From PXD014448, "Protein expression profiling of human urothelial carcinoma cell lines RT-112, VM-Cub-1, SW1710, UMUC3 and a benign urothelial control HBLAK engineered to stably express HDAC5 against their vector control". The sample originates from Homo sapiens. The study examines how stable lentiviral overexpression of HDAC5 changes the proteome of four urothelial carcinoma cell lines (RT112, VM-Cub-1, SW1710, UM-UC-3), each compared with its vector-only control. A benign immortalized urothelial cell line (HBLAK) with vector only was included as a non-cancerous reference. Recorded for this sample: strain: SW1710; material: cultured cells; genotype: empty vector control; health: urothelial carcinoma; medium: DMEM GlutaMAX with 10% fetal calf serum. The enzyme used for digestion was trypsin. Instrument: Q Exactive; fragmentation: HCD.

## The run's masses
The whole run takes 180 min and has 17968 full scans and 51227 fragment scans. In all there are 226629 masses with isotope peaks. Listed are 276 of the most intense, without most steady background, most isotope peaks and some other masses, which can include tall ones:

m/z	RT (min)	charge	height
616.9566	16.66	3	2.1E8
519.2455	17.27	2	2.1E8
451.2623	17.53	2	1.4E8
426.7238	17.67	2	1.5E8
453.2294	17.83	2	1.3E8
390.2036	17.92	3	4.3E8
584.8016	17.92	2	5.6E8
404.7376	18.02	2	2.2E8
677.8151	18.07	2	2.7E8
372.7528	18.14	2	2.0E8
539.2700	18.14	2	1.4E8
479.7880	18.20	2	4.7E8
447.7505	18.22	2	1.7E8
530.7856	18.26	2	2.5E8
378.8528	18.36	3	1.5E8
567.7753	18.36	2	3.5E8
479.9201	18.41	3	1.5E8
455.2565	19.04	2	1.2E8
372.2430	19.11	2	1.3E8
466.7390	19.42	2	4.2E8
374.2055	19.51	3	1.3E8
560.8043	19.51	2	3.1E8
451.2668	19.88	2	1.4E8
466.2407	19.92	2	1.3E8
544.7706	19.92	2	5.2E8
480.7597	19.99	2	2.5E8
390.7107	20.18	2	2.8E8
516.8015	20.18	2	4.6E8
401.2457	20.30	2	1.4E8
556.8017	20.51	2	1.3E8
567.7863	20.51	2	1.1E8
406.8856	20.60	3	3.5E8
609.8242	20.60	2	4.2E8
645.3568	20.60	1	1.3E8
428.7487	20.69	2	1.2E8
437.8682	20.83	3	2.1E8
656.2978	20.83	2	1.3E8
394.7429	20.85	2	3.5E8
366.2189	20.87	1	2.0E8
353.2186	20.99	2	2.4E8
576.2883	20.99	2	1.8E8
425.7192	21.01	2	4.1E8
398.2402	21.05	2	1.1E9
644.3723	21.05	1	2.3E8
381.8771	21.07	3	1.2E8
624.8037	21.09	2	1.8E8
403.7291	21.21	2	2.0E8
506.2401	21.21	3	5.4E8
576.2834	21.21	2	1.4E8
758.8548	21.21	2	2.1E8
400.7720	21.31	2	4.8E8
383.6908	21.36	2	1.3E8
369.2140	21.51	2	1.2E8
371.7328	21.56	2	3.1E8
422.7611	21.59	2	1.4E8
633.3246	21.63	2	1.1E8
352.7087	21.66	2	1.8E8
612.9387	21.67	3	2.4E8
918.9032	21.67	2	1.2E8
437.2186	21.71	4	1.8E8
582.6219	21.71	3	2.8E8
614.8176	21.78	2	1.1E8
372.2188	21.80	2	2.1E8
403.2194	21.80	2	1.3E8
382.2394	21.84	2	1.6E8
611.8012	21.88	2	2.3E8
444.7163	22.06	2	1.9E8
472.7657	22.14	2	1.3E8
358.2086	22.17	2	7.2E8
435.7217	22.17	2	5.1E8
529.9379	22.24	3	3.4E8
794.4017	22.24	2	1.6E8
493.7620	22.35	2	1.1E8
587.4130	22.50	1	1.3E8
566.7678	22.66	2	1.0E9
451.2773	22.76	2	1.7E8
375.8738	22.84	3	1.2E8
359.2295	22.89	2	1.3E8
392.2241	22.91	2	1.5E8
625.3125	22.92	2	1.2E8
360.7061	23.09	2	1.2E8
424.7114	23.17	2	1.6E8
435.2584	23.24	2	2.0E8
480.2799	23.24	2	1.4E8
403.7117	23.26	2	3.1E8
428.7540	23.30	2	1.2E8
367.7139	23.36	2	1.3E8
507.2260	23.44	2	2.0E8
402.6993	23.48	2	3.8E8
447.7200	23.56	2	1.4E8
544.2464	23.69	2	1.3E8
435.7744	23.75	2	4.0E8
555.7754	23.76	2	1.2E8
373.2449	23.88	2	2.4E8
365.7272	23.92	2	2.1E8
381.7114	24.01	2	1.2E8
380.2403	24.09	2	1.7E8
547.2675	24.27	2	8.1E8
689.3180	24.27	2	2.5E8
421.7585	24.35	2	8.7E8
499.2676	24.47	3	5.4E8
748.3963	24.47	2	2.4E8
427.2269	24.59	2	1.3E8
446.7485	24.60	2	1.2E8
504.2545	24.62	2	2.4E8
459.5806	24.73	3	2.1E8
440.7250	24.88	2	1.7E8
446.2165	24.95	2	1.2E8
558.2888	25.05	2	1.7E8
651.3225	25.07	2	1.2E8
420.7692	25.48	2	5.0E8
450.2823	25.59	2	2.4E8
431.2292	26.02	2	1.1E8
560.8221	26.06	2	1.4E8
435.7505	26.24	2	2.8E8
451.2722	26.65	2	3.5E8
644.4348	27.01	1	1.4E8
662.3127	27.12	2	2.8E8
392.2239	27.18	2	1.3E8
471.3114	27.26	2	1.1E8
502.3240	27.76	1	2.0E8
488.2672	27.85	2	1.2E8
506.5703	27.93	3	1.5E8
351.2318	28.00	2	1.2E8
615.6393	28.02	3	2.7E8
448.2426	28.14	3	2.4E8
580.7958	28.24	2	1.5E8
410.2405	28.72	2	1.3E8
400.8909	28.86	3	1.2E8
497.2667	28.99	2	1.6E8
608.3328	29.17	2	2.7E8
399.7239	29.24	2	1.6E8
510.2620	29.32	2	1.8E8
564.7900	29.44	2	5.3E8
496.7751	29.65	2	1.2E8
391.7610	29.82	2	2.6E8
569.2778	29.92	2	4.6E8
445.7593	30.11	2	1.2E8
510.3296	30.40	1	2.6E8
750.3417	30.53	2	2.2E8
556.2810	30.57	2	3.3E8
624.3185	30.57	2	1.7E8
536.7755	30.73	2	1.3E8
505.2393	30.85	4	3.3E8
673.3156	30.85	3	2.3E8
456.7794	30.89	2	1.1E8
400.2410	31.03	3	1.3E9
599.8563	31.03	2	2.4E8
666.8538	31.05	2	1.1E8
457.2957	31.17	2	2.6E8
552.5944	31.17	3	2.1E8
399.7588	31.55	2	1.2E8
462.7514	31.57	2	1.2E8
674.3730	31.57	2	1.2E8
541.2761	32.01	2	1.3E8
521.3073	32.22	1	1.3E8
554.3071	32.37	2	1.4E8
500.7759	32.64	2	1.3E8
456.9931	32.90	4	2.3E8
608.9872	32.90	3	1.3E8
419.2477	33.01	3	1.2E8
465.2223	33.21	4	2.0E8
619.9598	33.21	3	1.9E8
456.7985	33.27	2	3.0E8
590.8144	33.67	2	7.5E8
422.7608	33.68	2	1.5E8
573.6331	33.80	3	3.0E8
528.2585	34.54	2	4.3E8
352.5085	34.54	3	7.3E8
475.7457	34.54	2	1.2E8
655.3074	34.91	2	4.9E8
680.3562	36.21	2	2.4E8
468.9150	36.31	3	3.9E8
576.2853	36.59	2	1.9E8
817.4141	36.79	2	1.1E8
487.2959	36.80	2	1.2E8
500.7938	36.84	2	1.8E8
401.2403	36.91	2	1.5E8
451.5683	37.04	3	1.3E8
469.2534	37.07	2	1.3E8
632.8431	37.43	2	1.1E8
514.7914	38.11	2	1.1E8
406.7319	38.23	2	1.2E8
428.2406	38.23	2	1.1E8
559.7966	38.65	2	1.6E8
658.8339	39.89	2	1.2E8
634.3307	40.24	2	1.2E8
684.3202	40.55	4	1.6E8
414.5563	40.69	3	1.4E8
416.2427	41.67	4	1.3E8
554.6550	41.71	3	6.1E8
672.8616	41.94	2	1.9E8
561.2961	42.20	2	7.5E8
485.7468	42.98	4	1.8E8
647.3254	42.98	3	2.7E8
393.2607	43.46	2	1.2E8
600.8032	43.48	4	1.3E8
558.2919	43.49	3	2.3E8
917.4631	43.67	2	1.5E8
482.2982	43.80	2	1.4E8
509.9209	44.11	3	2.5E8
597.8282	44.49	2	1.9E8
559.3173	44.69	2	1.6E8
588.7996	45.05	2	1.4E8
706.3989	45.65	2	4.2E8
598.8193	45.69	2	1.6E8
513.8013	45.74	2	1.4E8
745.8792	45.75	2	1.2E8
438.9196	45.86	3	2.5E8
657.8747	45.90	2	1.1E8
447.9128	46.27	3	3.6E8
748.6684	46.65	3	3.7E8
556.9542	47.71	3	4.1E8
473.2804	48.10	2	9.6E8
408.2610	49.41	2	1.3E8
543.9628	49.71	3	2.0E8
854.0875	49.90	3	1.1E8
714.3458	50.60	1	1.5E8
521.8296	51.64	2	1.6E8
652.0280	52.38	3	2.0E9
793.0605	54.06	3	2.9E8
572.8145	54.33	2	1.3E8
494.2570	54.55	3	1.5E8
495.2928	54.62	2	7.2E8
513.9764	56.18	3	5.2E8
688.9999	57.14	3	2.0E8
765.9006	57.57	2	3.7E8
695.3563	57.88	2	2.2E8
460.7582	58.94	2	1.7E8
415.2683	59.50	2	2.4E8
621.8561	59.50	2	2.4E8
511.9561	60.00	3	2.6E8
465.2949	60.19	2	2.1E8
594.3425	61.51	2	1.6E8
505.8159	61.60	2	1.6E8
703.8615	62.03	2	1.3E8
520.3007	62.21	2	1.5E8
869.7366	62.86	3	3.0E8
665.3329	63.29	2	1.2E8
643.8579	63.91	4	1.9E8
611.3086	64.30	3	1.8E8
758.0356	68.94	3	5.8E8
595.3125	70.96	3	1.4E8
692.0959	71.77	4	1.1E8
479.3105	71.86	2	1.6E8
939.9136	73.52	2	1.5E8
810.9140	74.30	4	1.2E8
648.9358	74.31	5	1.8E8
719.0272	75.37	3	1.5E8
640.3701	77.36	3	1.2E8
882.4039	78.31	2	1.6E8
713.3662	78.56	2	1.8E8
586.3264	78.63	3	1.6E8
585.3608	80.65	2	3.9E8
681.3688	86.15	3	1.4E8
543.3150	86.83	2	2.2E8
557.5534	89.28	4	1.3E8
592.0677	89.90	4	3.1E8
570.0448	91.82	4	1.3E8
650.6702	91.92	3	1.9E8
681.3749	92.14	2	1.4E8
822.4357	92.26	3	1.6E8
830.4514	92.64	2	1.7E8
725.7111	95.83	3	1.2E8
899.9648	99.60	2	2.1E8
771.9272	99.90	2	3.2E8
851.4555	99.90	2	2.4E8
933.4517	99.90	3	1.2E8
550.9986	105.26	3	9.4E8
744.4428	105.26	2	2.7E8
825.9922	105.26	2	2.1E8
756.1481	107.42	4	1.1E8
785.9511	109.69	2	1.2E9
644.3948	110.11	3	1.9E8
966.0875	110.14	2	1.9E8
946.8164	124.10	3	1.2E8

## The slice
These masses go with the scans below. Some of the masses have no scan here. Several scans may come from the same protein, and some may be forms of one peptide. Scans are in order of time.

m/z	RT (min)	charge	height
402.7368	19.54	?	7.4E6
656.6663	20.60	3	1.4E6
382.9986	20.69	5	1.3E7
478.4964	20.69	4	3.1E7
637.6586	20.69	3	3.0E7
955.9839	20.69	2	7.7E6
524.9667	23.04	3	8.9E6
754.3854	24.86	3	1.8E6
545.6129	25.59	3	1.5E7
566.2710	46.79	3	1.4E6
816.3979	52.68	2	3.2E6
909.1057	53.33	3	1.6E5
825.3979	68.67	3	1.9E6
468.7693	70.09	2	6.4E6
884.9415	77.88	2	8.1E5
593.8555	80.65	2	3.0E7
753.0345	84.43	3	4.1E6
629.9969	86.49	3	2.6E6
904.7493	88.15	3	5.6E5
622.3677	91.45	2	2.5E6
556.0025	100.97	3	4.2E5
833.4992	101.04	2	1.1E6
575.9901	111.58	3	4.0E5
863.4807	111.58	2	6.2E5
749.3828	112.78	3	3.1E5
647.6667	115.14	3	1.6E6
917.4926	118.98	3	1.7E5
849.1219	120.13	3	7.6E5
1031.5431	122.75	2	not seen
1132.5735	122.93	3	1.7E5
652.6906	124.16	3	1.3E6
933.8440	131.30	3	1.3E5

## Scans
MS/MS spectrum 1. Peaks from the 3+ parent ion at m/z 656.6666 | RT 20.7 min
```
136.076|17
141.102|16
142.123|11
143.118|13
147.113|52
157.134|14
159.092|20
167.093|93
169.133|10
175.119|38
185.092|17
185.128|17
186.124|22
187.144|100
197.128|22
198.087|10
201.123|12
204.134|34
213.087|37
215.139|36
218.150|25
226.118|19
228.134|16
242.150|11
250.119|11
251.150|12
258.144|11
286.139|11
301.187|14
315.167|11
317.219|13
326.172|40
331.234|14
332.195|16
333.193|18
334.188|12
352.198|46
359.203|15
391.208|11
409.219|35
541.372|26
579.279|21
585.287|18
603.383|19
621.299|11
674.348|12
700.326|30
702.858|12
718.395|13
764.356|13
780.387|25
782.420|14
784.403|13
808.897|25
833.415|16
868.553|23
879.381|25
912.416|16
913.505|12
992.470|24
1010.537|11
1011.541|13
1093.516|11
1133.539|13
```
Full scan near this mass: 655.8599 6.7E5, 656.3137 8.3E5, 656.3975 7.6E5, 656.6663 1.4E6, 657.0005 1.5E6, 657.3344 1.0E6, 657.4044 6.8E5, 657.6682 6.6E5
Assigned peaks:
- 147.113: y1 +K
- 333.193: y2 +W
- 718.395: y5 +KEQ
- 833.415: y6 +D
- 674.348: y11^2
- 780.387: y13^2 +PD
- 585.287: y14^3 +H[+57.0215]
- 215.139: b2 +TL
- 409.219: b3 +H[+57.0215]
- 621.299: b5 +PD
- 197.128: b2-H2O
- 391.208: b3-H2O
- 187.144: a2
- 286.139: int DLG
- 326.172: int PDL
- 159.092: immonium W
Match: TLH[+57.0215]PDLGTDKDKEQWK
Match confidence: 35%
Alternatives: something else (prob. 65%)
Protein: L-lactate dehydrogenase A chain (LDHA, P00338), if the peptide is right

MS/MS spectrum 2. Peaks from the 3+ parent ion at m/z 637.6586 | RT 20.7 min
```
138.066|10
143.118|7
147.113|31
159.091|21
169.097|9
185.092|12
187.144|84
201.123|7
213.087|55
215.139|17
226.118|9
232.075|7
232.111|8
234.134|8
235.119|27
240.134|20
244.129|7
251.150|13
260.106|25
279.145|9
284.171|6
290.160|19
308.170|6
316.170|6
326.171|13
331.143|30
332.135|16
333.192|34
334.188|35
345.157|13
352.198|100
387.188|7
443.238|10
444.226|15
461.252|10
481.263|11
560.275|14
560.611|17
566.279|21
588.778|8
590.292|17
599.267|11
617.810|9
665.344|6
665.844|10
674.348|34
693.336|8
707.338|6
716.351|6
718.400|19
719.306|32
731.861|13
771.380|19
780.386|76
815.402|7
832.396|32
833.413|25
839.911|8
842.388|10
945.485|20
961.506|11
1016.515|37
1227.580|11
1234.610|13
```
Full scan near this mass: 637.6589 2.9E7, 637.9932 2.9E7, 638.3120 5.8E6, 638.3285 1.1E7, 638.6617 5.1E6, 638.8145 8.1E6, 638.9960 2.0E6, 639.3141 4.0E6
Assigned peaks:
- 147.113: y1 +K
- 333.192: y2 +W
- 461.252: y3 +Q
- 590.292: y4 +E
- 833.413: y6 +DK
- 961.506: y7 +K
- 481.263: y7^2
- 1234.610: y10 +GTD
- 617.810: y10^2
- 674.348: y11^2 +L
- 731.861: y12^2 +D
- 780.386: y13^2 +P
- 566.279: y14^3 +H
- 215.139: b2 +TL
- 352.198: b3 +H
- 316.170: y2-NH3
- 443.238: y3-H2O
- 444.226: y3-NH3
- 815.402: y6-H2O
- 665.344: y11-H2O^2
- 771.380: y13-H2O^2
- 839.911: y14-H2O^2
- 334.188: b3-H2O
- 588.778: b11-NH3^2
- 187.144: a2
- 185.092: int PD-CO
- 213.087: int PD
- 235.119: int HP
- 244.129: int DK
- 251.150: int LH
- 326.171: int PDL
- 387.188: int DLGT
- 599.267: int PDLGTD
- 159.091: immonium W
- 665.844: y11-H2O^2 iso1
Match: TLHPDLGTDKDKEQWK
Match confidence: 99%
Protein: L-lactate dehydrogenase A chain (LDHA, P00338)

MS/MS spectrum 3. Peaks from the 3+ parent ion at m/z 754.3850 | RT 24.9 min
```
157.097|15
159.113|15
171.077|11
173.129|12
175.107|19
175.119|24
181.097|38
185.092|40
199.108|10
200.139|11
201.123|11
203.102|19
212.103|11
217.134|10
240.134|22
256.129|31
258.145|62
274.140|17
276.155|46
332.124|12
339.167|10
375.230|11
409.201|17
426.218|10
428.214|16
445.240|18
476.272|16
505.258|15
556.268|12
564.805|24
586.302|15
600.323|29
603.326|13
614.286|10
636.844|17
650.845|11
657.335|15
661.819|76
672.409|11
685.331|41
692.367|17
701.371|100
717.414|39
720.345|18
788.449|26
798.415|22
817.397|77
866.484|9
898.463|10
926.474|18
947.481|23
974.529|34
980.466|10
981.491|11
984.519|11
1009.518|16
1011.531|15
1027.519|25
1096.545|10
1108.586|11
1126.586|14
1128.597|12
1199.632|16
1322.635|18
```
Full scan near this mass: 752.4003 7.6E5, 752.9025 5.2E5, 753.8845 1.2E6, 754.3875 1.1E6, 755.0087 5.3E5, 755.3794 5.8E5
Assigned peaks:
- 175.119: y1 +R
- 1096.545: y10
- 980.466: y18-H2O^2
Match: [+57.0215]-LLGDDLKHESLSSFELSASR
Match confidence: 25%
Alternatives: LLGDDLKH[+57.0215]ESLSSFELSASR (prob. 5%); EHSSGVSSVKAAQMPGRTLYR (prob. 5%); something else (prob. 65%)
Protein: MORC family CW-type zinc finger protein 1 (MORC1, Q86VD1), if the peptide is right

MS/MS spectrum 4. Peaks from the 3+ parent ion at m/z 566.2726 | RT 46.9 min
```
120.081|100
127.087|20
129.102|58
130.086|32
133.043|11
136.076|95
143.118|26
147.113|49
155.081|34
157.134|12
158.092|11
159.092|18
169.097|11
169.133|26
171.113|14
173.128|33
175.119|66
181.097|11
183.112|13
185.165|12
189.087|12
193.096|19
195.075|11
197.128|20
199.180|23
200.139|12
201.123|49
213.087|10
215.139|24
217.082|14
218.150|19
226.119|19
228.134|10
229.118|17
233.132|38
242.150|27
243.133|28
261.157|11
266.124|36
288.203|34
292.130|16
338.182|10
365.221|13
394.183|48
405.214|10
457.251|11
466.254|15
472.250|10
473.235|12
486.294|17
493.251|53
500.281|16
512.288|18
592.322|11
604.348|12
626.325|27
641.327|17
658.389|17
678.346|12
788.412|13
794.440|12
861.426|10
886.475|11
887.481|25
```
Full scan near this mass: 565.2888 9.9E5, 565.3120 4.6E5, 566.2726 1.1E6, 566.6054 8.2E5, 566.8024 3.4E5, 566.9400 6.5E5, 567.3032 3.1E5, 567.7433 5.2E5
Assigned peaks:
- 147.113: y1 +K
- 218.150: y2 +A
- 365.221: y3 +F
- 183.112: y3^2
- 512.288: y4 +F
- 641.327: y5 +E
- 861.426: y7 +GY
- 266.124: b2 +[+57.0215]-AH
- 394.183: b3 +Q
- 493.251: b4 +V
- 592.322: b5 +V
- 129.102: y1-H2O
- 130.086: y1-NH3
- 200.139: y2-H2O
- 201.123: y2-NH3
- 120.081: immonium F
- 136.076: immonium Y
Match: [+57.0215]-AHQVVEDGYEFFAK
Match confidence: 70%
Alternatives: AH[+57.0215]QVVEDGYEFFAK (prob. 5%); something else (prob. 25%)
Too few site-determining ions to place the modification firmly.
Protein: Serine/threonine-protein phosphatase PP1-alpha catalytic subunit (PPP1CA, P62136) (or a close relative), if the peptide is right

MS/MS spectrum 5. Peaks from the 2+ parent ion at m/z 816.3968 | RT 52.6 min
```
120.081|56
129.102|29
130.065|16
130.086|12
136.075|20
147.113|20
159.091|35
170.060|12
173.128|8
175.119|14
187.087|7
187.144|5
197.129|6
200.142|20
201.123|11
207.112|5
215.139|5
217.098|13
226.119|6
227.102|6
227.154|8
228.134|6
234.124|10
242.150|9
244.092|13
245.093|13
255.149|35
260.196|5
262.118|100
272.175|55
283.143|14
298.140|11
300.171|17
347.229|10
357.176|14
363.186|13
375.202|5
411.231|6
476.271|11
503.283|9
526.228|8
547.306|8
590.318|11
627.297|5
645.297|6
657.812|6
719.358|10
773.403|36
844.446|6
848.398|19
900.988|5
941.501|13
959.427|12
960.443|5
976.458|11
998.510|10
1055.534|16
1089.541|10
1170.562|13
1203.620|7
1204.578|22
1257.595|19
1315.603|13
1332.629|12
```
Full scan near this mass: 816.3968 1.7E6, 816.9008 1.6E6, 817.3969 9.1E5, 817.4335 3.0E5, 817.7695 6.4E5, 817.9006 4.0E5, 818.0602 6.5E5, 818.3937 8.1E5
Assigned peaks:
- 147.113: y1 +K
- 260.196: y2 +L
- 347.229: y3 +S
- 476.271: y4 +E
- 590.318: y5 +N
- 719.358: y6 +E
- 848.398: y7 +E
- 976.458: y8 +Q
- 1089.541: y9 +L
- 1204.578: y10 +D
- 1332.629: y11 +Q
- 300.171: b2 +WL
- 129.102: y1-H2O
- 130.086: y1-NH3
- 959.427: y8-NH3
- 1315.603: y11-NH3
- 657.812: y11-H2O^2
- 526.228: b4-NH3
- 272.175: a2
- 357.176: int LQD
- 159.091: immonium W
Match: WLQDLQEENESLK
Match confidence: 99%
Protein: Kinectin (KTN1, Q86UP2)

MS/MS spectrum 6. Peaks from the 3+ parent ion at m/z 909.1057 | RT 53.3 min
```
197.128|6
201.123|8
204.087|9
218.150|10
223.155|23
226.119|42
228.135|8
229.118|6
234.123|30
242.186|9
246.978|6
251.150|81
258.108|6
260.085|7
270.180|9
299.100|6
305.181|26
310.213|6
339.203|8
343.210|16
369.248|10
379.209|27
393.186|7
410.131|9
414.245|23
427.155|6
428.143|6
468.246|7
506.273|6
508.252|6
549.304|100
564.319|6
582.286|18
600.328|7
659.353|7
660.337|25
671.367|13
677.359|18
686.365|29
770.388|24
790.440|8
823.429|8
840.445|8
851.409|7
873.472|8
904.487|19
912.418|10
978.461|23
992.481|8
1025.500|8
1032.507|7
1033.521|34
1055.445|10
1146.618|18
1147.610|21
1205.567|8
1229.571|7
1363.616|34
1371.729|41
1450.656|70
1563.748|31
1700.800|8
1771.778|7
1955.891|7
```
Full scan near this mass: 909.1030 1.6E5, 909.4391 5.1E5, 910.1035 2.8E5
Assigned peaks:
- 343.210: y3 +PAR
- 414.245: y4 +A
- 600.328: y5 +W
- 671.367: y6 +A
- 1205.567: y10
- 1363.616: y12 +GT
- 1450.656: y13 +S
- 1563.748: y14 +L
- 1700.800: y15 +H
- 1955.891: y18 +PSA
- 978.461: y18^2
- 251.150: b2 +LH
- 379.209: b3 +Q
- 508.252: b4 +E
- 770.388: b6 +YV
- 1025.500: b9 +PSA
- 1229.571: y22-NH3^2
- 223.155: a2
- 393.186: int PSAH
- 506.273: int PSAHL
Match: LHQEYVPSAHLSGTC[+57.0215]TC[+57.0215]LAWAPAR
Match confidence: 99%
Protein: WD repeat-containing protein 43 (WDR43, Q15061)
Further peaks fit a co-eluting peptide: GQDGSPQIENIQPFSAK, charge 2, m/z 908.45; its peaks: y2 218.150, y3 305.181, y5 549.304, y6 677.359, y7 790.440, y8 904.487, y10 1146.618, y12 1371.729

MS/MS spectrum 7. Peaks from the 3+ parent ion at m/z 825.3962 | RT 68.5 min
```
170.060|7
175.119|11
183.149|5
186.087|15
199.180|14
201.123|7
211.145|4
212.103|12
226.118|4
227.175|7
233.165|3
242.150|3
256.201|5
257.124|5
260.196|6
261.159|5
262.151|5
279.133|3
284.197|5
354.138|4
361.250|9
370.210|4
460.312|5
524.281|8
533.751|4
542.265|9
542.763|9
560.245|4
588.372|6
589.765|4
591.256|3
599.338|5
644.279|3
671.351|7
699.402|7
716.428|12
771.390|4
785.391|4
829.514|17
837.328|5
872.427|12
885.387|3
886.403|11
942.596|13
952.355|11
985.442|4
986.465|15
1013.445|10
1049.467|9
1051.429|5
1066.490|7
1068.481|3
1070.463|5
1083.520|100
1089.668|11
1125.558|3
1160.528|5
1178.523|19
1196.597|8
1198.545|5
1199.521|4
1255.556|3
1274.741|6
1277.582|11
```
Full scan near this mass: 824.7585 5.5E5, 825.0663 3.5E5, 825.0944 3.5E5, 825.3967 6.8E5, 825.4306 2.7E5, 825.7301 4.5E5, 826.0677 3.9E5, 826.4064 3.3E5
Assigned peaks:
- 175.119: y1 +R
- 262.151: y2 +S
- 524.281: y4 +YV
- 671.351: y5 +F
- 785.391: y6 +N
- 872.427: y7 +S
- 986.465: y8 +N
- 1083.520: y9 +P
- 542.265: y9^2
- 1196.597: y10 +I
- 1066.490: y18^2
- 227.175: b2 +II
- 599.338: b5 +DKE
- 771.390: b7 +GD
- 886.403: b8 +D
- 1049.467: b9 +Y
- 1178.523: b10 +E
- 589.765: b10^2
- 1277.582: b11 +V
- 533.751: y9-NH3^2
- 1160.528: b10-H2O
- 199.180: a2
- 183.149: int IP-CO
- 211.145: int IP
- 212.103: int PN
- 560.245: int PNSNF
- 542.763: y9^2 iso1
Match: IIDKEGDDYEVIPNSNFYVSR selected as M+1
Match confidence: 80%
Alternatives: something else (prob. 20%)
Protein: Structural maintenance of chromosomes protein 4 (SMC4, Q9NTJ3), if the peptide is right

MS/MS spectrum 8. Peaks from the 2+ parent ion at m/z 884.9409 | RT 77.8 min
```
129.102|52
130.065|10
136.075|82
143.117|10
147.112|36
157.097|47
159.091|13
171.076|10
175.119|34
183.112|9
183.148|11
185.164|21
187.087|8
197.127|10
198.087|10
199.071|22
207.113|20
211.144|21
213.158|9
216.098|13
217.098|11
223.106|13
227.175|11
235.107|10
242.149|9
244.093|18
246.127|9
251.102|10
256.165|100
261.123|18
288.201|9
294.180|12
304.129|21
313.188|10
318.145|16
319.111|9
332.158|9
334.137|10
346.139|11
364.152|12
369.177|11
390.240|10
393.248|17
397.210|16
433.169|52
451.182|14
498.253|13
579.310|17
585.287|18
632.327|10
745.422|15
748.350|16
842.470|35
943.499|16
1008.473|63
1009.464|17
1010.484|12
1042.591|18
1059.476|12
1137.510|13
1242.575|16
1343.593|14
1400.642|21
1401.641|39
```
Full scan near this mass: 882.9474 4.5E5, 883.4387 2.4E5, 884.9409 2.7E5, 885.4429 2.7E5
Assigned peaks:
- 147.112: y1 +K
- 294.180: y2 +F
- 393.248: y3 +V
- 579.310: y5 +GE
- 1242.575: y11
- 1343.593: y12 +T
- 1400.642: y13 +G
- 157.097: b2 +GV
- 256.165: b3 +V
- 748.350: y14-H2O^2
- 129.102: a2
- 198.087: int GTG-H2O
- 216.098: int GTG
- 334.137: int EFG
Match: GVVIGTGENSEFGEVFK
Match confidence: 99%
Protein: Calcium-transporting ATPase type 2C member 1 (ATP2C1, P98194)

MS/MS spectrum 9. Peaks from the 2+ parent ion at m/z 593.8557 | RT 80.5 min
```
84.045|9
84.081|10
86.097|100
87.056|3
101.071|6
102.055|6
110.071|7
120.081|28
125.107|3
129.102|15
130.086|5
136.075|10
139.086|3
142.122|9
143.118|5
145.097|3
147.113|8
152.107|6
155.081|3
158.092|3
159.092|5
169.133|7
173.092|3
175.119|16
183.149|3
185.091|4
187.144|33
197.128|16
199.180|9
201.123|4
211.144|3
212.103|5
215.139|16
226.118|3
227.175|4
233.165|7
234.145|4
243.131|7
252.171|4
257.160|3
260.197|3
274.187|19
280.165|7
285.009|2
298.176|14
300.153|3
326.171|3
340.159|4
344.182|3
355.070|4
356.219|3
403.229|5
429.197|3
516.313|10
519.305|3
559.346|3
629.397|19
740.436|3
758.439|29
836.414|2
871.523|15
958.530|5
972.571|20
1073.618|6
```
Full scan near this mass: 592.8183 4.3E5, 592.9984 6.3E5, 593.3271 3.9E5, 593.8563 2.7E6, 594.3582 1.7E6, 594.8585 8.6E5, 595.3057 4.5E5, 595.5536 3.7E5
Assigned peaks:
- 175.119: y1 +R
- 274.187: y2 +V
- 403.229: y3 +E
- 516.313: y4 +L
- 629.397: y5 +L
- 758.439: y6 +E
- 871.523: y7 +L
- 972.571: y8 +T
- 1073.618: y9 +T
- 215.139: b2 +LT
- 158.092: y1-NH3
- 257.160: y2-NH3
- 740.436: y6-H2O
- 197.128: b2-H2O
- 298.176: b3-H2O
- 187.144: a2
- 199.180: int LL-CO
- 227.175: int LL
- 243.131: int LE
- 326.171: int TLE-H2O
- 344.182: int TLE
- 356.219: int LEL
- 84.045: immonium E-H2O
- 86.097: immonium L/I
- 102.055: immonium E
Match: LTTLELLEVR
Match confidence: 99%
Protein: Spectrin beta chain, non-erythrocytic 1 (SPTBN1, Q01082)

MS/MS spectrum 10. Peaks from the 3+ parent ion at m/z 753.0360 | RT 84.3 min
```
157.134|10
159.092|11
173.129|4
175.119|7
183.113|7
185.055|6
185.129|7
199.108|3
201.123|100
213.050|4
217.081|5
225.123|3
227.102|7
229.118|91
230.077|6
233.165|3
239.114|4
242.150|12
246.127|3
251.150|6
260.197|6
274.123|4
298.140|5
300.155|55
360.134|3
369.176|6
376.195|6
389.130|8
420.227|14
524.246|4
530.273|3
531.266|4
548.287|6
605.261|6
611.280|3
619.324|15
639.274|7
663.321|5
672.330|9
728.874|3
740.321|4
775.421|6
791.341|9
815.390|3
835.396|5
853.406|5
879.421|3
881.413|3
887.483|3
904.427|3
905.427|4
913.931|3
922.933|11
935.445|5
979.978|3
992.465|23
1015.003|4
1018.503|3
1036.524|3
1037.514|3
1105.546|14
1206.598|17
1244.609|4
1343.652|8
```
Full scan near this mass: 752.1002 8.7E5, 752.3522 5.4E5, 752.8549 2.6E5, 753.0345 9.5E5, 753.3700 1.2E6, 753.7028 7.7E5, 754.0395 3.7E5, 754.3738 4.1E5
Assigned peaks:
- 260.197: y2 +LK
- 420.227: y3 +C[+57.0215]
- 548.287: y4 +Q
- 619.324: y5 +A
- 775.421: y7 +GV
- 935.445: y8 +C[+57.0215]
- 992.465: y9 +G
- 1105.546: y10 +L
- 1206.598: y11 +T
- 1343.652: y12 +H
- 672.330: y12^2
- 728.874: y13^2 +I
- 879.421: y16^2 +EGD
- 922.933: y17^2 +S
- 1015.003: y19^2 +AL
- 229.118: b2 +DL
- 300.155: b3 +A
- 530.273: y4-H2O
- 531.266: y4-NH3
- 663.321: y12-H2O^2
- 913.931: y17-H2O^2
- 201.123: a2
- 157.134: int LA-CO
- 185.129: int LA
- 217.081: int SE
- 239.114: int HT
- 246.127: int C[+57.0215]L-CO
- 251.150: int IH
- 274.123: int C[+57.0215]L
- 360.134: int AQC[+57.0215]
- 389.130: int SEGD
Match: DLALSEGDIHTLGC[+57.0215]GVAQC[+57.0215]LK
Match confidence: 99%
Protein: Integrin alpha-V (ITGAV, P06756)

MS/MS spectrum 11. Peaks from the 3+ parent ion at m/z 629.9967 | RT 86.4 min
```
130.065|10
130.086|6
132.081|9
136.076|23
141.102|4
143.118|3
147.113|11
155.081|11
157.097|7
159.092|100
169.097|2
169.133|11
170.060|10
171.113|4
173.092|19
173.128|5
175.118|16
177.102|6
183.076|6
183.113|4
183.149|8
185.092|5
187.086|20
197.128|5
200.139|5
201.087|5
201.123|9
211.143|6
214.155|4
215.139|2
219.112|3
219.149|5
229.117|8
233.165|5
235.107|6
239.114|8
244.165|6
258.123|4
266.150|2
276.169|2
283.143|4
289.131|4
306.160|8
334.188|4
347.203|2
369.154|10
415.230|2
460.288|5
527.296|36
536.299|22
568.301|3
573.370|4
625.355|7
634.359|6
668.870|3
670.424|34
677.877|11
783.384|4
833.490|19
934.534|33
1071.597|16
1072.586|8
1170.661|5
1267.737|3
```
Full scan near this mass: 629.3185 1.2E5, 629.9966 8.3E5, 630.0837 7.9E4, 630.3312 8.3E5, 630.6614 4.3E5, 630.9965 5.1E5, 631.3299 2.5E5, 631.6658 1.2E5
Assigned peaks:
- 175.118: y1 +R
- 276.169: y2 +T
- 347.203: y3 +A
- 460.288: y4 +L
- 573.370: y5 +L
- 670.424: y6 +P
- 833.490: y7 +Y
- 934.534: y8 +T
- 1071.597: y9 +H
- 536.299: y9^2
- 1170.661: y10 +V
- 634.359: y11^2 +P
- 677.877: y12^2 +S
- 201.087: b2 +EA
- 527.296: y9-H2O^2
- 625.355: y11-H2O^2
- 668.870: y12-H2O^2
- 183.076: b2-H2O
- 369.154: b3-H2O
- 173.092: a2
- 157.097: int SP-CO
- 169.133: int PV-CO
- 183.149: int PL-CO
- 185.092: int SP
- 197.128: int PV
- 211.143: int PL
- 235.107: int FS
- 239.114: int HT
- 258.123: int AW
- 334.188: int PVH
- 136.076: immonium Y
- 159.092: immonium W
Match: EAWFSPVHTYPLLATR
Match confidence: 99%
Protein: Beta-1-syntrophin (SNTB1, Q13884)

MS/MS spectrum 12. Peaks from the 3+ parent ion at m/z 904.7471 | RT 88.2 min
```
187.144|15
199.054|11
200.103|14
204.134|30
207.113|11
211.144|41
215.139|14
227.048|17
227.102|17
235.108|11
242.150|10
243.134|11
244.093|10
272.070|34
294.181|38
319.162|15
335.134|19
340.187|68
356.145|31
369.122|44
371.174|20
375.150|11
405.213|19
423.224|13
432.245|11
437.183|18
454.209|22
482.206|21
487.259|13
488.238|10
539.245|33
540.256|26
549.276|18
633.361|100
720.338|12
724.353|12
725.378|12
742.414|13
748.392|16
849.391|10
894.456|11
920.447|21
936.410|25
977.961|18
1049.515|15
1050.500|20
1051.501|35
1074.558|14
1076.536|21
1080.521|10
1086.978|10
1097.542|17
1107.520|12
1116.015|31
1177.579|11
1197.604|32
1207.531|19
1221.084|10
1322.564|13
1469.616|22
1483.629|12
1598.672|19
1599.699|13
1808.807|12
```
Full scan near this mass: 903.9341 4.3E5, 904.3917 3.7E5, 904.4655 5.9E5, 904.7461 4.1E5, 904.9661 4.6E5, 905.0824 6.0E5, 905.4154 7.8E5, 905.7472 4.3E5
Assigned peaks:
- 294.181: y2 +FK
- 423.224: y3 +E
- 633.361: y5 +PL
- 748.392: y6 +D
- 920.447: y16^2
- 977.961: y17^2 +D
- 1051.501: y18^2 +F
- 1116.015: y19^2 +E
- 1221.084: y21^2 +PI
- 272.070: b2 +C[+57.0215]Q[-17.0265]
- 369.122: b3 +P
- 482.206: b4 +I
- 405.213: y3-H2O
- 1469.616: b13-H2O
- 454.209: a4
- 340.187: int PIE
- 487.259: int PIEF
Match: C[+57.0215]Q[-17.0265]PIEFDATGNRDYAKDDPLEFK
Match confidence: 40%
Alternatives: something else (prob. 60%)
Protein: Integrin alpha-V (ITGAV, P06756), if the peptide is right

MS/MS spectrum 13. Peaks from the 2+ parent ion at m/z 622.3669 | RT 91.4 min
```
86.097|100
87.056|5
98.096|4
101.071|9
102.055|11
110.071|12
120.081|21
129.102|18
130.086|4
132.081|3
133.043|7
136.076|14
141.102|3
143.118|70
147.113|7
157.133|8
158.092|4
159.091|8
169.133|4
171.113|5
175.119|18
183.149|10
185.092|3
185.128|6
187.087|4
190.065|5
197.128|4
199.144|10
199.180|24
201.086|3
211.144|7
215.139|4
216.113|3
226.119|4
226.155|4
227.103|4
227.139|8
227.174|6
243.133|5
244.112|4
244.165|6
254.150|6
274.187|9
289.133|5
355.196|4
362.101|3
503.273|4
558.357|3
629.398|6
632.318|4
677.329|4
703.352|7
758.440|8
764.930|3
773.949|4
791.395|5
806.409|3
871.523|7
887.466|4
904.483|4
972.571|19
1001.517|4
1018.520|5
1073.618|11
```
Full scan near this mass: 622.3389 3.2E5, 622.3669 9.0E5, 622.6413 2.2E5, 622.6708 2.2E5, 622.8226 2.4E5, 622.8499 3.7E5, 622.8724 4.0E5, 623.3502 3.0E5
Compared with scan 9, this peptide measures about 57.02 Da heavier. Shared peaks include that scan's y1, y2, y5, y6, y7, y8 and y9.
Assigned peaks:
- 175.119: y1 +R
- 274.187: y2 +V
- 629.398: y5 +LLE
- 758.440: y6 +E
- 871.523: y7 +L
- 972.571: y8 +T
- 1073.618: y9 +T
- 171.113: b1 +[+57.0215]-L
- 158.092: y1-NH3
- 254.150: b2-H2O
- 355.196: b3-H2O
- 143.118: a1
- 244.165: a2
- 197.128: int TL-H2O
- 199.180: int LL-CO
- 215.139: int TL
- 227.174: int LL
- 243.133: int LE
- 86.097: immonium L/I
- 102.055: immonium E
Match: [+57.0215]-LTTLELLEVR
Match confidence: 85%
Alternatives: something else (prob. 15%)
Protein: Spectrin beta chain, non-erythrocytic 1 (SPTBN1, Q01082)

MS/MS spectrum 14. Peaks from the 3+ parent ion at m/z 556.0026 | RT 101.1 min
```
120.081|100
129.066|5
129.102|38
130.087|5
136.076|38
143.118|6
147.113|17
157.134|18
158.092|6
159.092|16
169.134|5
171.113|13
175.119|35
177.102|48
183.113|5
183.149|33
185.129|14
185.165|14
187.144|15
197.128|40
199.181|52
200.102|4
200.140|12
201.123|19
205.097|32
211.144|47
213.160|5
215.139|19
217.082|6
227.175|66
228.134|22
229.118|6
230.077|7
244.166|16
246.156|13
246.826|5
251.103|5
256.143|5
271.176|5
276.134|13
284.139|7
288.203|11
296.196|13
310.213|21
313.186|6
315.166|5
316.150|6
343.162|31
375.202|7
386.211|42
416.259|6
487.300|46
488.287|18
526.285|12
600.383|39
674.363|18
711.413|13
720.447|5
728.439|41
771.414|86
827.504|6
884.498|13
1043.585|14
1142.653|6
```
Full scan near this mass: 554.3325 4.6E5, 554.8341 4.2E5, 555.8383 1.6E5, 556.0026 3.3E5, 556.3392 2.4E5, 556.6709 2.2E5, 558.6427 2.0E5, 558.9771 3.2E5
Assigned peaks:
- 175.119: y1 +R
- 288.203: y2 +L
- 416.259: y3 +Q
- 487.300: y4 +A
- 600.383: y5 +I
- 728.439: y6 +Q
- 827.504: y7 +V
- 1043.585: y9 +SE
- 1142.653: y10 +V
- 215.139: b2 +IT
- 158.092: y1-NH3
- 271.176: y2-NH3
- 711.413: y6-NH3
- 197.128: b2-H2O
- 296.196: b3-H2O
- 187.144: a2
- 310.213: int VPL
- 313.186: int QIA
- 316.150: int VSE
- 526.285: int PLVSE
Match: ITVPLVSEVQIAQLR
Match confidence: 99%
Protein: Extended synaptotagmin-2 (ESYT2, A0FGR8)

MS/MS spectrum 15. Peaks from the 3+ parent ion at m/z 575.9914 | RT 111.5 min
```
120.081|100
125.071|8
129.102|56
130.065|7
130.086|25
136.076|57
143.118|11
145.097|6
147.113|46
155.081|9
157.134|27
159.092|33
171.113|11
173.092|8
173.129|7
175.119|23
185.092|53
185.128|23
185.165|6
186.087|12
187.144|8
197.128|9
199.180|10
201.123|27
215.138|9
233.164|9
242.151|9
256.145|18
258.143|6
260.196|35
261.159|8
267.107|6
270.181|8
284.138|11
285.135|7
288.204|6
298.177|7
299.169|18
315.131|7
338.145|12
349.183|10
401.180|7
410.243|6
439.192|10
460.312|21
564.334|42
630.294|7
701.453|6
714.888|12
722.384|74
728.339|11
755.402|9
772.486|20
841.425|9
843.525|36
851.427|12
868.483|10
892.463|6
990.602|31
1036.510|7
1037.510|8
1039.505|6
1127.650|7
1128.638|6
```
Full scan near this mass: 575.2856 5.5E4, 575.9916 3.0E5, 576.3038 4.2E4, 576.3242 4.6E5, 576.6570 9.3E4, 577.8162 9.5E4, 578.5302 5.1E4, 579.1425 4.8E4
Assigned peaks:
- 147.113: y1 +K
- 260.196: y2 +L
- 187.144: y3^2 +L
- 460.312: y4 +S
- 701.453: y6 +LQ
- 772.486: y7 +A
- 843.525: y8 +A
- 990.602: y9 +F
- 1127.650: y10 +H
- 564.334: y10^2
- 714.888: y13^2 +TAE
- 185.092: b2 +[+42.0106]-AA
- 298.177: b3 +L
- 129.102: y1-H2O
- 130.086: y1-NH3
- 270.181: a3
- 145.097: int TA-CO
- 155.081: int TA-H2O
- 157.134: int AL-CO
- 173.092: int TA
- 173.129: int SL-CO
- 185.128: int AL
- 197.128: int LT-H2O
- 201.123: int SL
- 215.138: int LT
- 242.151: int LQ
- 267.107: int EH
- 285.135: int HF
- 338.145: int AEH
- 439.192: int TAEH
- 120.081: immonium F
Match: [+42.0106]-AALTAEHFAALQSLLK
Match confidence: 99%
Protein: COMM domain-containing protein 9 (COMMD9, Q9P000)

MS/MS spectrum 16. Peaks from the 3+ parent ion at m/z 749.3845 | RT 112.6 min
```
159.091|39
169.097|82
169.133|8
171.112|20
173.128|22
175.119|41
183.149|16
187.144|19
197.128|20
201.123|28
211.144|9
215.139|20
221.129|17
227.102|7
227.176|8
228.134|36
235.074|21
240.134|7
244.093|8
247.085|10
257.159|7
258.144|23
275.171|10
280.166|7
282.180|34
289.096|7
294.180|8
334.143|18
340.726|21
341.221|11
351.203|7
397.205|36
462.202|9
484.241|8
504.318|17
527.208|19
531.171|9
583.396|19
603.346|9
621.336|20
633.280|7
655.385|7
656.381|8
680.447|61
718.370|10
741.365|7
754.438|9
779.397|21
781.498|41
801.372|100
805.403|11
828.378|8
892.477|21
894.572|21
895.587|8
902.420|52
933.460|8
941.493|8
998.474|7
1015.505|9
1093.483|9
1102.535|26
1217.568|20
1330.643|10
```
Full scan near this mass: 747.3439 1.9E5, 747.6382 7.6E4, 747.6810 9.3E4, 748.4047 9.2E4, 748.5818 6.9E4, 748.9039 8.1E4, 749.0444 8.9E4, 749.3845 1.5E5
Assigned peaks:
- 175.119: y1 +R
- 603.346: y5
- 718.370: y6 +D
- 805.403: y7 +S
- 933.460: y8 +Q
- 1093.483: y9 +C[+57.0215]
- 228.134: b2 +VQ
- 341.221: b3 +L
- 159.091: immonium W
Match: VQLLAAWQELC[+57.0215]QSDLSLDR selected as M+1
Match confidence: 90%
Protein: Conserved oligomeric Golgi complex subunit 7 (COG7, P83436)

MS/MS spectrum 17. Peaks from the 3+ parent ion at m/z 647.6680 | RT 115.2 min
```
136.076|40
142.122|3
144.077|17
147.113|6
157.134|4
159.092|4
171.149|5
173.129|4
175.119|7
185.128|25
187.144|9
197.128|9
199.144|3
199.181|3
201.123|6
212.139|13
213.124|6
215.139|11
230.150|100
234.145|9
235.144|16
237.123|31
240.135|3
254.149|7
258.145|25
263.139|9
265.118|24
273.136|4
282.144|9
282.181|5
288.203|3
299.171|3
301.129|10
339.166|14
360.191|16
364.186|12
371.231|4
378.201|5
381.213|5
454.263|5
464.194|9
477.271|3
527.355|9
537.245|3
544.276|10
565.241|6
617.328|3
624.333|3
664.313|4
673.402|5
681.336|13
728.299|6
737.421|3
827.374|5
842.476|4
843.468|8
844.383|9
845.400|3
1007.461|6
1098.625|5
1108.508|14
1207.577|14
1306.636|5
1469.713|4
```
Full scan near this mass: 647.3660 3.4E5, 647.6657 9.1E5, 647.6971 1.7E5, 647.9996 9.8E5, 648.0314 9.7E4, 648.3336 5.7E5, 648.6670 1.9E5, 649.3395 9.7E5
Assigned peaks:
- 147.113: y1 +K
- 234.145: y2 +S
- 381.213: y3 +F
- 544.276: y4 +Y
- 681.336: y5 +H
- 1007.461: y7 +YY
- 1108.508: y8 +T
- 1207.577: y9 +V
- 1306.636: y10 +V
- 1469.713: y11 +Y
- 258.145: b2 +[+57.0215]-SI
- 371.231: b3 +I
- 364.186: y3-NH3
- 664.313: y5-NH3
- 827.374: y6-NH3
- 240.135: b2-H2O
- 454.263: b4-H2O
- 617.328: b5-H2O
- 230.150: a2
- 171.149: int VV-CO
- 173.129: int VT-CO
- 187.144: int IT-CO
- 197.128: int IT-H2O
- 199.144: int VV
- 201.123: int VT
- 215.139: int IT
- 235.144: int YV-CO
- 237.123: int TY-CO
- 263.139: int YV
- 265.118: int TY
- 273.136: int YH-CO
- 301.129: int YH
- 360.191: int ITY-H2O
- 378.201: int ITY
- 464.194: int YYH
- 477.271: int ITYV
- 565.241: int TYYH
- 136.076: immonium Y
Match: [+57.0215]-SIITYVVTYYHYFSK
Match confidence: 70%
Alternatives: something else (prob. 30%)
Protein: Spectrin beta chain, non-erythrocytic 1 (SPTBN1, Q01082), if the peptide is right

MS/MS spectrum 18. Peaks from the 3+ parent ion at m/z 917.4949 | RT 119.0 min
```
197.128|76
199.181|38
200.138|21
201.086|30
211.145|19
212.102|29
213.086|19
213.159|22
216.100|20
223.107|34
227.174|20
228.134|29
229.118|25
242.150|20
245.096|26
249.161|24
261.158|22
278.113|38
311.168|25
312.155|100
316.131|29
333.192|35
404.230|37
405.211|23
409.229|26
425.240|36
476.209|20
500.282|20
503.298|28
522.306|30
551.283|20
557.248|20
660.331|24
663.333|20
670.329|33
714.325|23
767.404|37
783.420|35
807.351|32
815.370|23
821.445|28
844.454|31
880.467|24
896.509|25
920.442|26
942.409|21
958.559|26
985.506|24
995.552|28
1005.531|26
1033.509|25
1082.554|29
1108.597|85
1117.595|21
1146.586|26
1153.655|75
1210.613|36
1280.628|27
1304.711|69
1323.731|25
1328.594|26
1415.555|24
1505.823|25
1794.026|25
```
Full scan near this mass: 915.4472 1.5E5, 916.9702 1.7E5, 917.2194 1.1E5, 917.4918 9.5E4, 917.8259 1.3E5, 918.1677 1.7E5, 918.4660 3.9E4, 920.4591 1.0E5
Assigned peaks:
- 333.192: y2 +WK
- 404.230: y3 +A
- 503.298: y4 +V
- 767.404: y6 +TY
- 1108.597: y9 +DIL
- 1304.711: y11 +PV
- 1505.823: y13 +SN
- 807.351: b6
- 920.442: b7 +L
- 1033.509: b8 +L
- 1146.586: b9 +I
- 312.155: int PVD
- 425.240: int PVDI
Match: [+57.0215]-YSPNC[+57.0215]KLLIVSNPVDILTYVAWK
Match confidence: 60%
Alternatives: YSPNC[+57.0215]K[+57.0215]LLIVSNPVDILTYVAWK (prob. 5%); something else (prob. 35%)
Too few site-determining ions to place the modification firmly.
Protein: L-lactate dehydrogenase A chain (LDHA, P00338), if the peptide is right

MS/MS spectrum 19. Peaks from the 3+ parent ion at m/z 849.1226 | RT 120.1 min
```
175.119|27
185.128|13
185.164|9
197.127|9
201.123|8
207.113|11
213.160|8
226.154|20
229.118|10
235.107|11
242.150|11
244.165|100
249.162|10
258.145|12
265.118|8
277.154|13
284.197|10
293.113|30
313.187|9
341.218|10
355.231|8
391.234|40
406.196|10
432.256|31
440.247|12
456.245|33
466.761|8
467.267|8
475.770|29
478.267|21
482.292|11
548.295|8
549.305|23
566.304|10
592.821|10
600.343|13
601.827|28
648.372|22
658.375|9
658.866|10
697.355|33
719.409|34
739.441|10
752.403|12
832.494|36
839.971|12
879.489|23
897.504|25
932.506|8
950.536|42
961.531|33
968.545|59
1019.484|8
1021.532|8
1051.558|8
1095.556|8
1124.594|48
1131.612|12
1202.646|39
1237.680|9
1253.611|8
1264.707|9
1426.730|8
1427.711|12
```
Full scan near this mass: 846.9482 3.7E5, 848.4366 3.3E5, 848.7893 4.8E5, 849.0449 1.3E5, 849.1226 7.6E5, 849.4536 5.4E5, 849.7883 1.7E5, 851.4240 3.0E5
Assigned peaks:
- 175.119: y1 +R
- 968.545: y8
- 1131.612: y9 +Y
- 566.304: y9^2
- 897.504: y14^2
- 950.536: y8-H2O
- 475.770: y8-H2O^2
- 1051.558: b17-H2O^2
- 235.107: a2
Match: FDDFLIRHQIKYLGLMEHLR selected as M+1
Match confidence: 50%
Alternatives: something else (prob. 50%)
Protein: Unconventional myosin-Ih (MYO1H, Q8N1T3), if the peptide is right

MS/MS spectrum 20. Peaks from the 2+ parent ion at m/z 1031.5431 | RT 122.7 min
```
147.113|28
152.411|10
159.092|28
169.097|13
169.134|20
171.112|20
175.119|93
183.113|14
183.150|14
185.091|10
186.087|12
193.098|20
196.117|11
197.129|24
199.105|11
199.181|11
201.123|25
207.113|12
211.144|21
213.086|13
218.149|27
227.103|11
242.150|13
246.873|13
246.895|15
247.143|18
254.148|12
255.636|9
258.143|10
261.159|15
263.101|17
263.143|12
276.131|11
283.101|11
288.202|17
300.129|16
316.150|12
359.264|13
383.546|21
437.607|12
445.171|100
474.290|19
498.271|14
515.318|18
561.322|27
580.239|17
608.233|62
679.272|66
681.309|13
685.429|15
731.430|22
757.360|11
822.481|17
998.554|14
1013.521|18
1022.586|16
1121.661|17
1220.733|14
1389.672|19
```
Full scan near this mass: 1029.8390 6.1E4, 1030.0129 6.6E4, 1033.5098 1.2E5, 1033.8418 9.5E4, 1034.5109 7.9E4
Assigned peaks:
- 147.113: y1 +K
- 218.149: y2 +A
- 515.318: y5 +SPI
- 685.429: y7 +AV
- 822.481: y8 +H
- 1121.661: y11 +VLS
- 1220.733: y12 +V
- 445.171: b4
- 608.233: b5 +Y
- 679.272: b6 +A
- 201.123: y2-NH3
- 580.239: a5
- 258.143: int AVS
Match: [-17.0265]-QAFDYAYVVLSHAVSPIAK
Match confidence: 90%
Protein: Terminal nucleotidyltransferase 4B (TENT4B, Q8NDF8)

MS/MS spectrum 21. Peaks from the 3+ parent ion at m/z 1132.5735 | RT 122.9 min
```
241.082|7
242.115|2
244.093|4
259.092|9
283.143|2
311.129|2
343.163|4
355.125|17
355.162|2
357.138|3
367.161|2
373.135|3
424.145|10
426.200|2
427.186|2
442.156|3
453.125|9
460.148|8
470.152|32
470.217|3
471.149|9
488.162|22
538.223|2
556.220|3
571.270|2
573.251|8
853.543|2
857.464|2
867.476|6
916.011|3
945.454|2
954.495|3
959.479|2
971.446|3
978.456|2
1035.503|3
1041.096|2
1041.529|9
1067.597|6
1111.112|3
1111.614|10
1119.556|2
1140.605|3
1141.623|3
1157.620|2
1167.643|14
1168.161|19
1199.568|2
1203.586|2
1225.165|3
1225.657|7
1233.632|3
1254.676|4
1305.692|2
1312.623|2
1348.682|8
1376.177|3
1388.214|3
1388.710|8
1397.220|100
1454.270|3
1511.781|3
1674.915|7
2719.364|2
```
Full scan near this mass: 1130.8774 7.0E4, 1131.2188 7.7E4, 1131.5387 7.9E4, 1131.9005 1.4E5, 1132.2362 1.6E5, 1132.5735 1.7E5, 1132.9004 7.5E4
Assigned peaks:
- 867.476: y7
- 954.495: y8 +S
- 1041.529: y9 +S
- 1140.605: y10 +V
- 1674.915: y15
- 916.011: y16^2 +R
- 1067.597: y19^2 +GFV
- 1111.112: y20^2 +S
- 1167.643: y21^2 +L
- 1225.165: y22^2 +D
- 1348.682: y24^2 +SC[+57.0215]
- 1397.220: y25^2 +P
- 259.092: b2 +EE
- 373.135: b3 +N
- 488.162: b4 +D
- 1312.623: b24^2
- 1388.214: y25-H2O^2
- 1388.710: y25-NH3^2
- 241.082: b2-H2O
- 355.125: b3-H2O
- 470.152: b4-H2O
- 2719.364: b25-H2O
- 244.093: int EN
- 343.163: int NDI
- 460.148: int PSC[+57.0215]D
- 1111.614: y20^2 iso1
- 1225.657: y22^2 iso1
Match: EENDIPSC[+57.0215]DLSGFVRPNPIIVSSPLSTFFR selected as M+2
Match confidence: 99%
Protein: Teneurin-3 (TENM3, Q9P273)

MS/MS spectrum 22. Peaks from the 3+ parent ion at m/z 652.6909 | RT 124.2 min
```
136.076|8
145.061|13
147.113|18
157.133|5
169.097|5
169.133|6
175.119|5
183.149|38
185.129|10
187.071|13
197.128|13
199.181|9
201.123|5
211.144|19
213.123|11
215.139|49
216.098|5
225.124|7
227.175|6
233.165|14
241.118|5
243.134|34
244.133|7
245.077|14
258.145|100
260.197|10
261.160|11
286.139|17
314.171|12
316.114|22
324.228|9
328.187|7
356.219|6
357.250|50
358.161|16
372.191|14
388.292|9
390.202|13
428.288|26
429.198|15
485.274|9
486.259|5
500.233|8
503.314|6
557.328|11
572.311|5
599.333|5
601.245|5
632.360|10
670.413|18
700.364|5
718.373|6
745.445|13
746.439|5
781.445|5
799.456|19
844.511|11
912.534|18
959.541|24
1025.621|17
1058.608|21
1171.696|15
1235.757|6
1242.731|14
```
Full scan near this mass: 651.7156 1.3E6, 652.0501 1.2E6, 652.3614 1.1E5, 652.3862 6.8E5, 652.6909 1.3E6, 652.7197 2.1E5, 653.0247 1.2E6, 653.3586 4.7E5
Assigned peaks:
- 147.113: y1 +K
- 260.197: y2 +L
- 388.292: y3 +K
- 503.314: y4 +D
- 632.360: y5 +E
- 745.445: y6 +I
- 844.511: y7 +V
- 959.541: y8 +D
- 1058.608: y9 +V
- 1171.696: y10 +L
- 1242.731: y11 +A
- 286.139: b2 +[+57.0215]-DL
- 601.245: b5 +ADE
- 145.061: a1
- 258.145: a2
- 314.171: int ELA
- 316.114: int ADE
- 328.187: int LVD
- 358.161: int DEL
- 429.198: int LADE
- 486.259: int IEDK
Match: [+57.0215]-DLADELALVDVIEDKLK
Match confidence: 70%
Alternatives: something else (prob. 30%)
Protein: L-lactate dehydrogenase A chain (LDHA, P00338), if the peptide is right

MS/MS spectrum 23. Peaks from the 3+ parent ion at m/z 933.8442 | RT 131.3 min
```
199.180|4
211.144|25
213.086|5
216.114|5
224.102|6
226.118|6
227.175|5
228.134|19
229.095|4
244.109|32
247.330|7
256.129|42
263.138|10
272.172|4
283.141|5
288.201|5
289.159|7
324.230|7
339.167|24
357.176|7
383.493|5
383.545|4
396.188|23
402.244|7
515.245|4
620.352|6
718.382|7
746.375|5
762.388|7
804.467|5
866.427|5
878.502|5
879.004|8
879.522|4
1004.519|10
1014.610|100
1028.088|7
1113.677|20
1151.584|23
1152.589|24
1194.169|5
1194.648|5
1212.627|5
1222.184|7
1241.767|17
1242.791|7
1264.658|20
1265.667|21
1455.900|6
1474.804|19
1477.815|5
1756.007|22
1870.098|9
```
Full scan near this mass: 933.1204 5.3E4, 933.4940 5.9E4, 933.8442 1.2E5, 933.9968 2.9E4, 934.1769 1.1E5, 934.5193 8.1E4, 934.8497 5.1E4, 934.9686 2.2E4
Assigned peaks:
- 289.159: y2 +NR
- 402.244: y3 +L
- 620.352: y5 +FA
- 804.467: y7 +AL
- 1014.610: y9 +PL
- 1113.677: y10 +V
- 1241.767: y11 +K
- 1455.900: y13 +TL
- 1756.007: y16 +GNE
- 878.502: y16^2
- 1028.088: y18^2 +WL
- 1222.184: y22^2
- 256.129: b3 +[+42.0106]-AAA
- 357.176: b4 +T
- 339.167: b4-H2O
- 396.188: b5-H2O
- 228.134: a3
- 211.144: int PL
- 879.004: y16^2 iso1
Match: [+42.0106]-AAATGPSFWLGNETLKVPLALFALNR
Match confidence: 90%
Protein: Xaa-Pro dipeptidase (PEPD, P12955)

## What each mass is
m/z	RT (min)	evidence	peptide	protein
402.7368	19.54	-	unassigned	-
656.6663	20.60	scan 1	TLH[+57.0215]PDLGTDKDKEQWK (only a guess)	LDHA, if the peptide is right
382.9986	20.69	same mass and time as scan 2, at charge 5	TLHPDLGTDKDKEQWK	LDHA
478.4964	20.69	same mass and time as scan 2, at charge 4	TLHPDLGTDKDKEQWK	LDHA
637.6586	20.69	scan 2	TLHPDLGTDKDKEQWK	LDHA
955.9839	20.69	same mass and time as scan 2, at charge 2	TLHPDLGTDKDKEQWK	LDHA
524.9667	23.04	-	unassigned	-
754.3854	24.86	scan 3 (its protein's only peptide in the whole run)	[+57.0215]-LLGDDLKHESLSSFELSASR (only a guess)	MORC1, if the peptide is right (rests on one peptide)
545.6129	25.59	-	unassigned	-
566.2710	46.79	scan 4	[+57.0215]-AHQVVEDGYEFFAK (uncertain)	PPP1CA (or a close relative), if the peptide is right
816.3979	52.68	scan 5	WLQDLQEENESLK	KTN1
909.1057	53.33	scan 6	LHQEYVPSAHLSGTC[+57.0215]TC[+57.0215]LAWAPAR	WDR43
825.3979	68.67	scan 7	IIDKEGDDYEVIPNSNFYVSR selected as M+1 (uncertain)	SMC4, if the peptide is right
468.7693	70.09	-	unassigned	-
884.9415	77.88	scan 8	GVVIGTGENSEFGEVFK	ATP2C1
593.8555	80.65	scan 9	LTTLELLEVR	SPTBN1
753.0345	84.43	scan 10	DLALSEGDIHTLGC[+57.0215]GVAQC[+57.0215]LK	ITGAV
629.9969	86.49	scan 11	EAWFSPVHTYPLLATR	SNTB1
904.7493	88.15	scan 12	C[+57.0215]Q[-17.0265]PIEFDATGNRDYAKDDPLEFK (only a guess)	ITGAV, if the peptide is right
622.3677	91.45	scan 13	[+57.0215]-LTTLELLEVR	SPTBN1
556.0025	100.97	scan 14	ITVPLVSEVQIAQLR	ESYT2
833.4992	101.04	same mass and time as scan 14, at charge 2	ITVPLVSEVQIAQLR	ESYT2
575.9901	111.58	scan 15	[+42.0106]-AALTAEHFAALQSLLK	COMMD9
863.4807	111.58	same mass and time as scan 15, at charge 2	[+42.0106]-AALTAEHFAALQSLLK	COMMD9
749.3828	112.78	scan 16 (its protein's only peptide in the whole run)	VQLLAAWQELC[+57.0215]QSDLSLDR selected as M+1	COG7 (rests on one peptide)
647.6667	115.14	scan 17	[+57.0215]-SIITYVVTYYHYFSK (uncertain)	SPTBN1, if the peptide is right
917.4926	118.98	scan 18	[+57.0215]-YSPNC[+57.0215]KLLIVSNPVDILTYVAWK (uncertain)	LDHA, if the peptide is right
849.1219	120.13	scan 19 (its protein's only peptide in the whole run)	FDDFLIRHQIKYLGLMEHLR selected as M+1 (only a guess)	MYO1H, if the peptide is right (rests on one peptide)
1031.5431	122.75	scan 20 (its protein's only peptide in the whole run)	[-17.0265]-QAFDYAYVVLSHAVSPIAK	TENT4B (rests on one peptide)
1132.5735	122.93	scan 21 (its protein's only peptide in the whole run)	EENDIPSC[+57.0215]DLSGFVRPNPIIVSSPLSTFFR selected as M+2	TENM3 (rests on one peptide)
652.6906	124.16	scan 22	[+57.0215]-DLADELALVDVIEDKLK (uncertain)	LDHA, if the peptide is right
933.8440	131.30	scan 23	[+42.0106]-AAATGPSFWLGNETLKVPLALFALNR	PEPD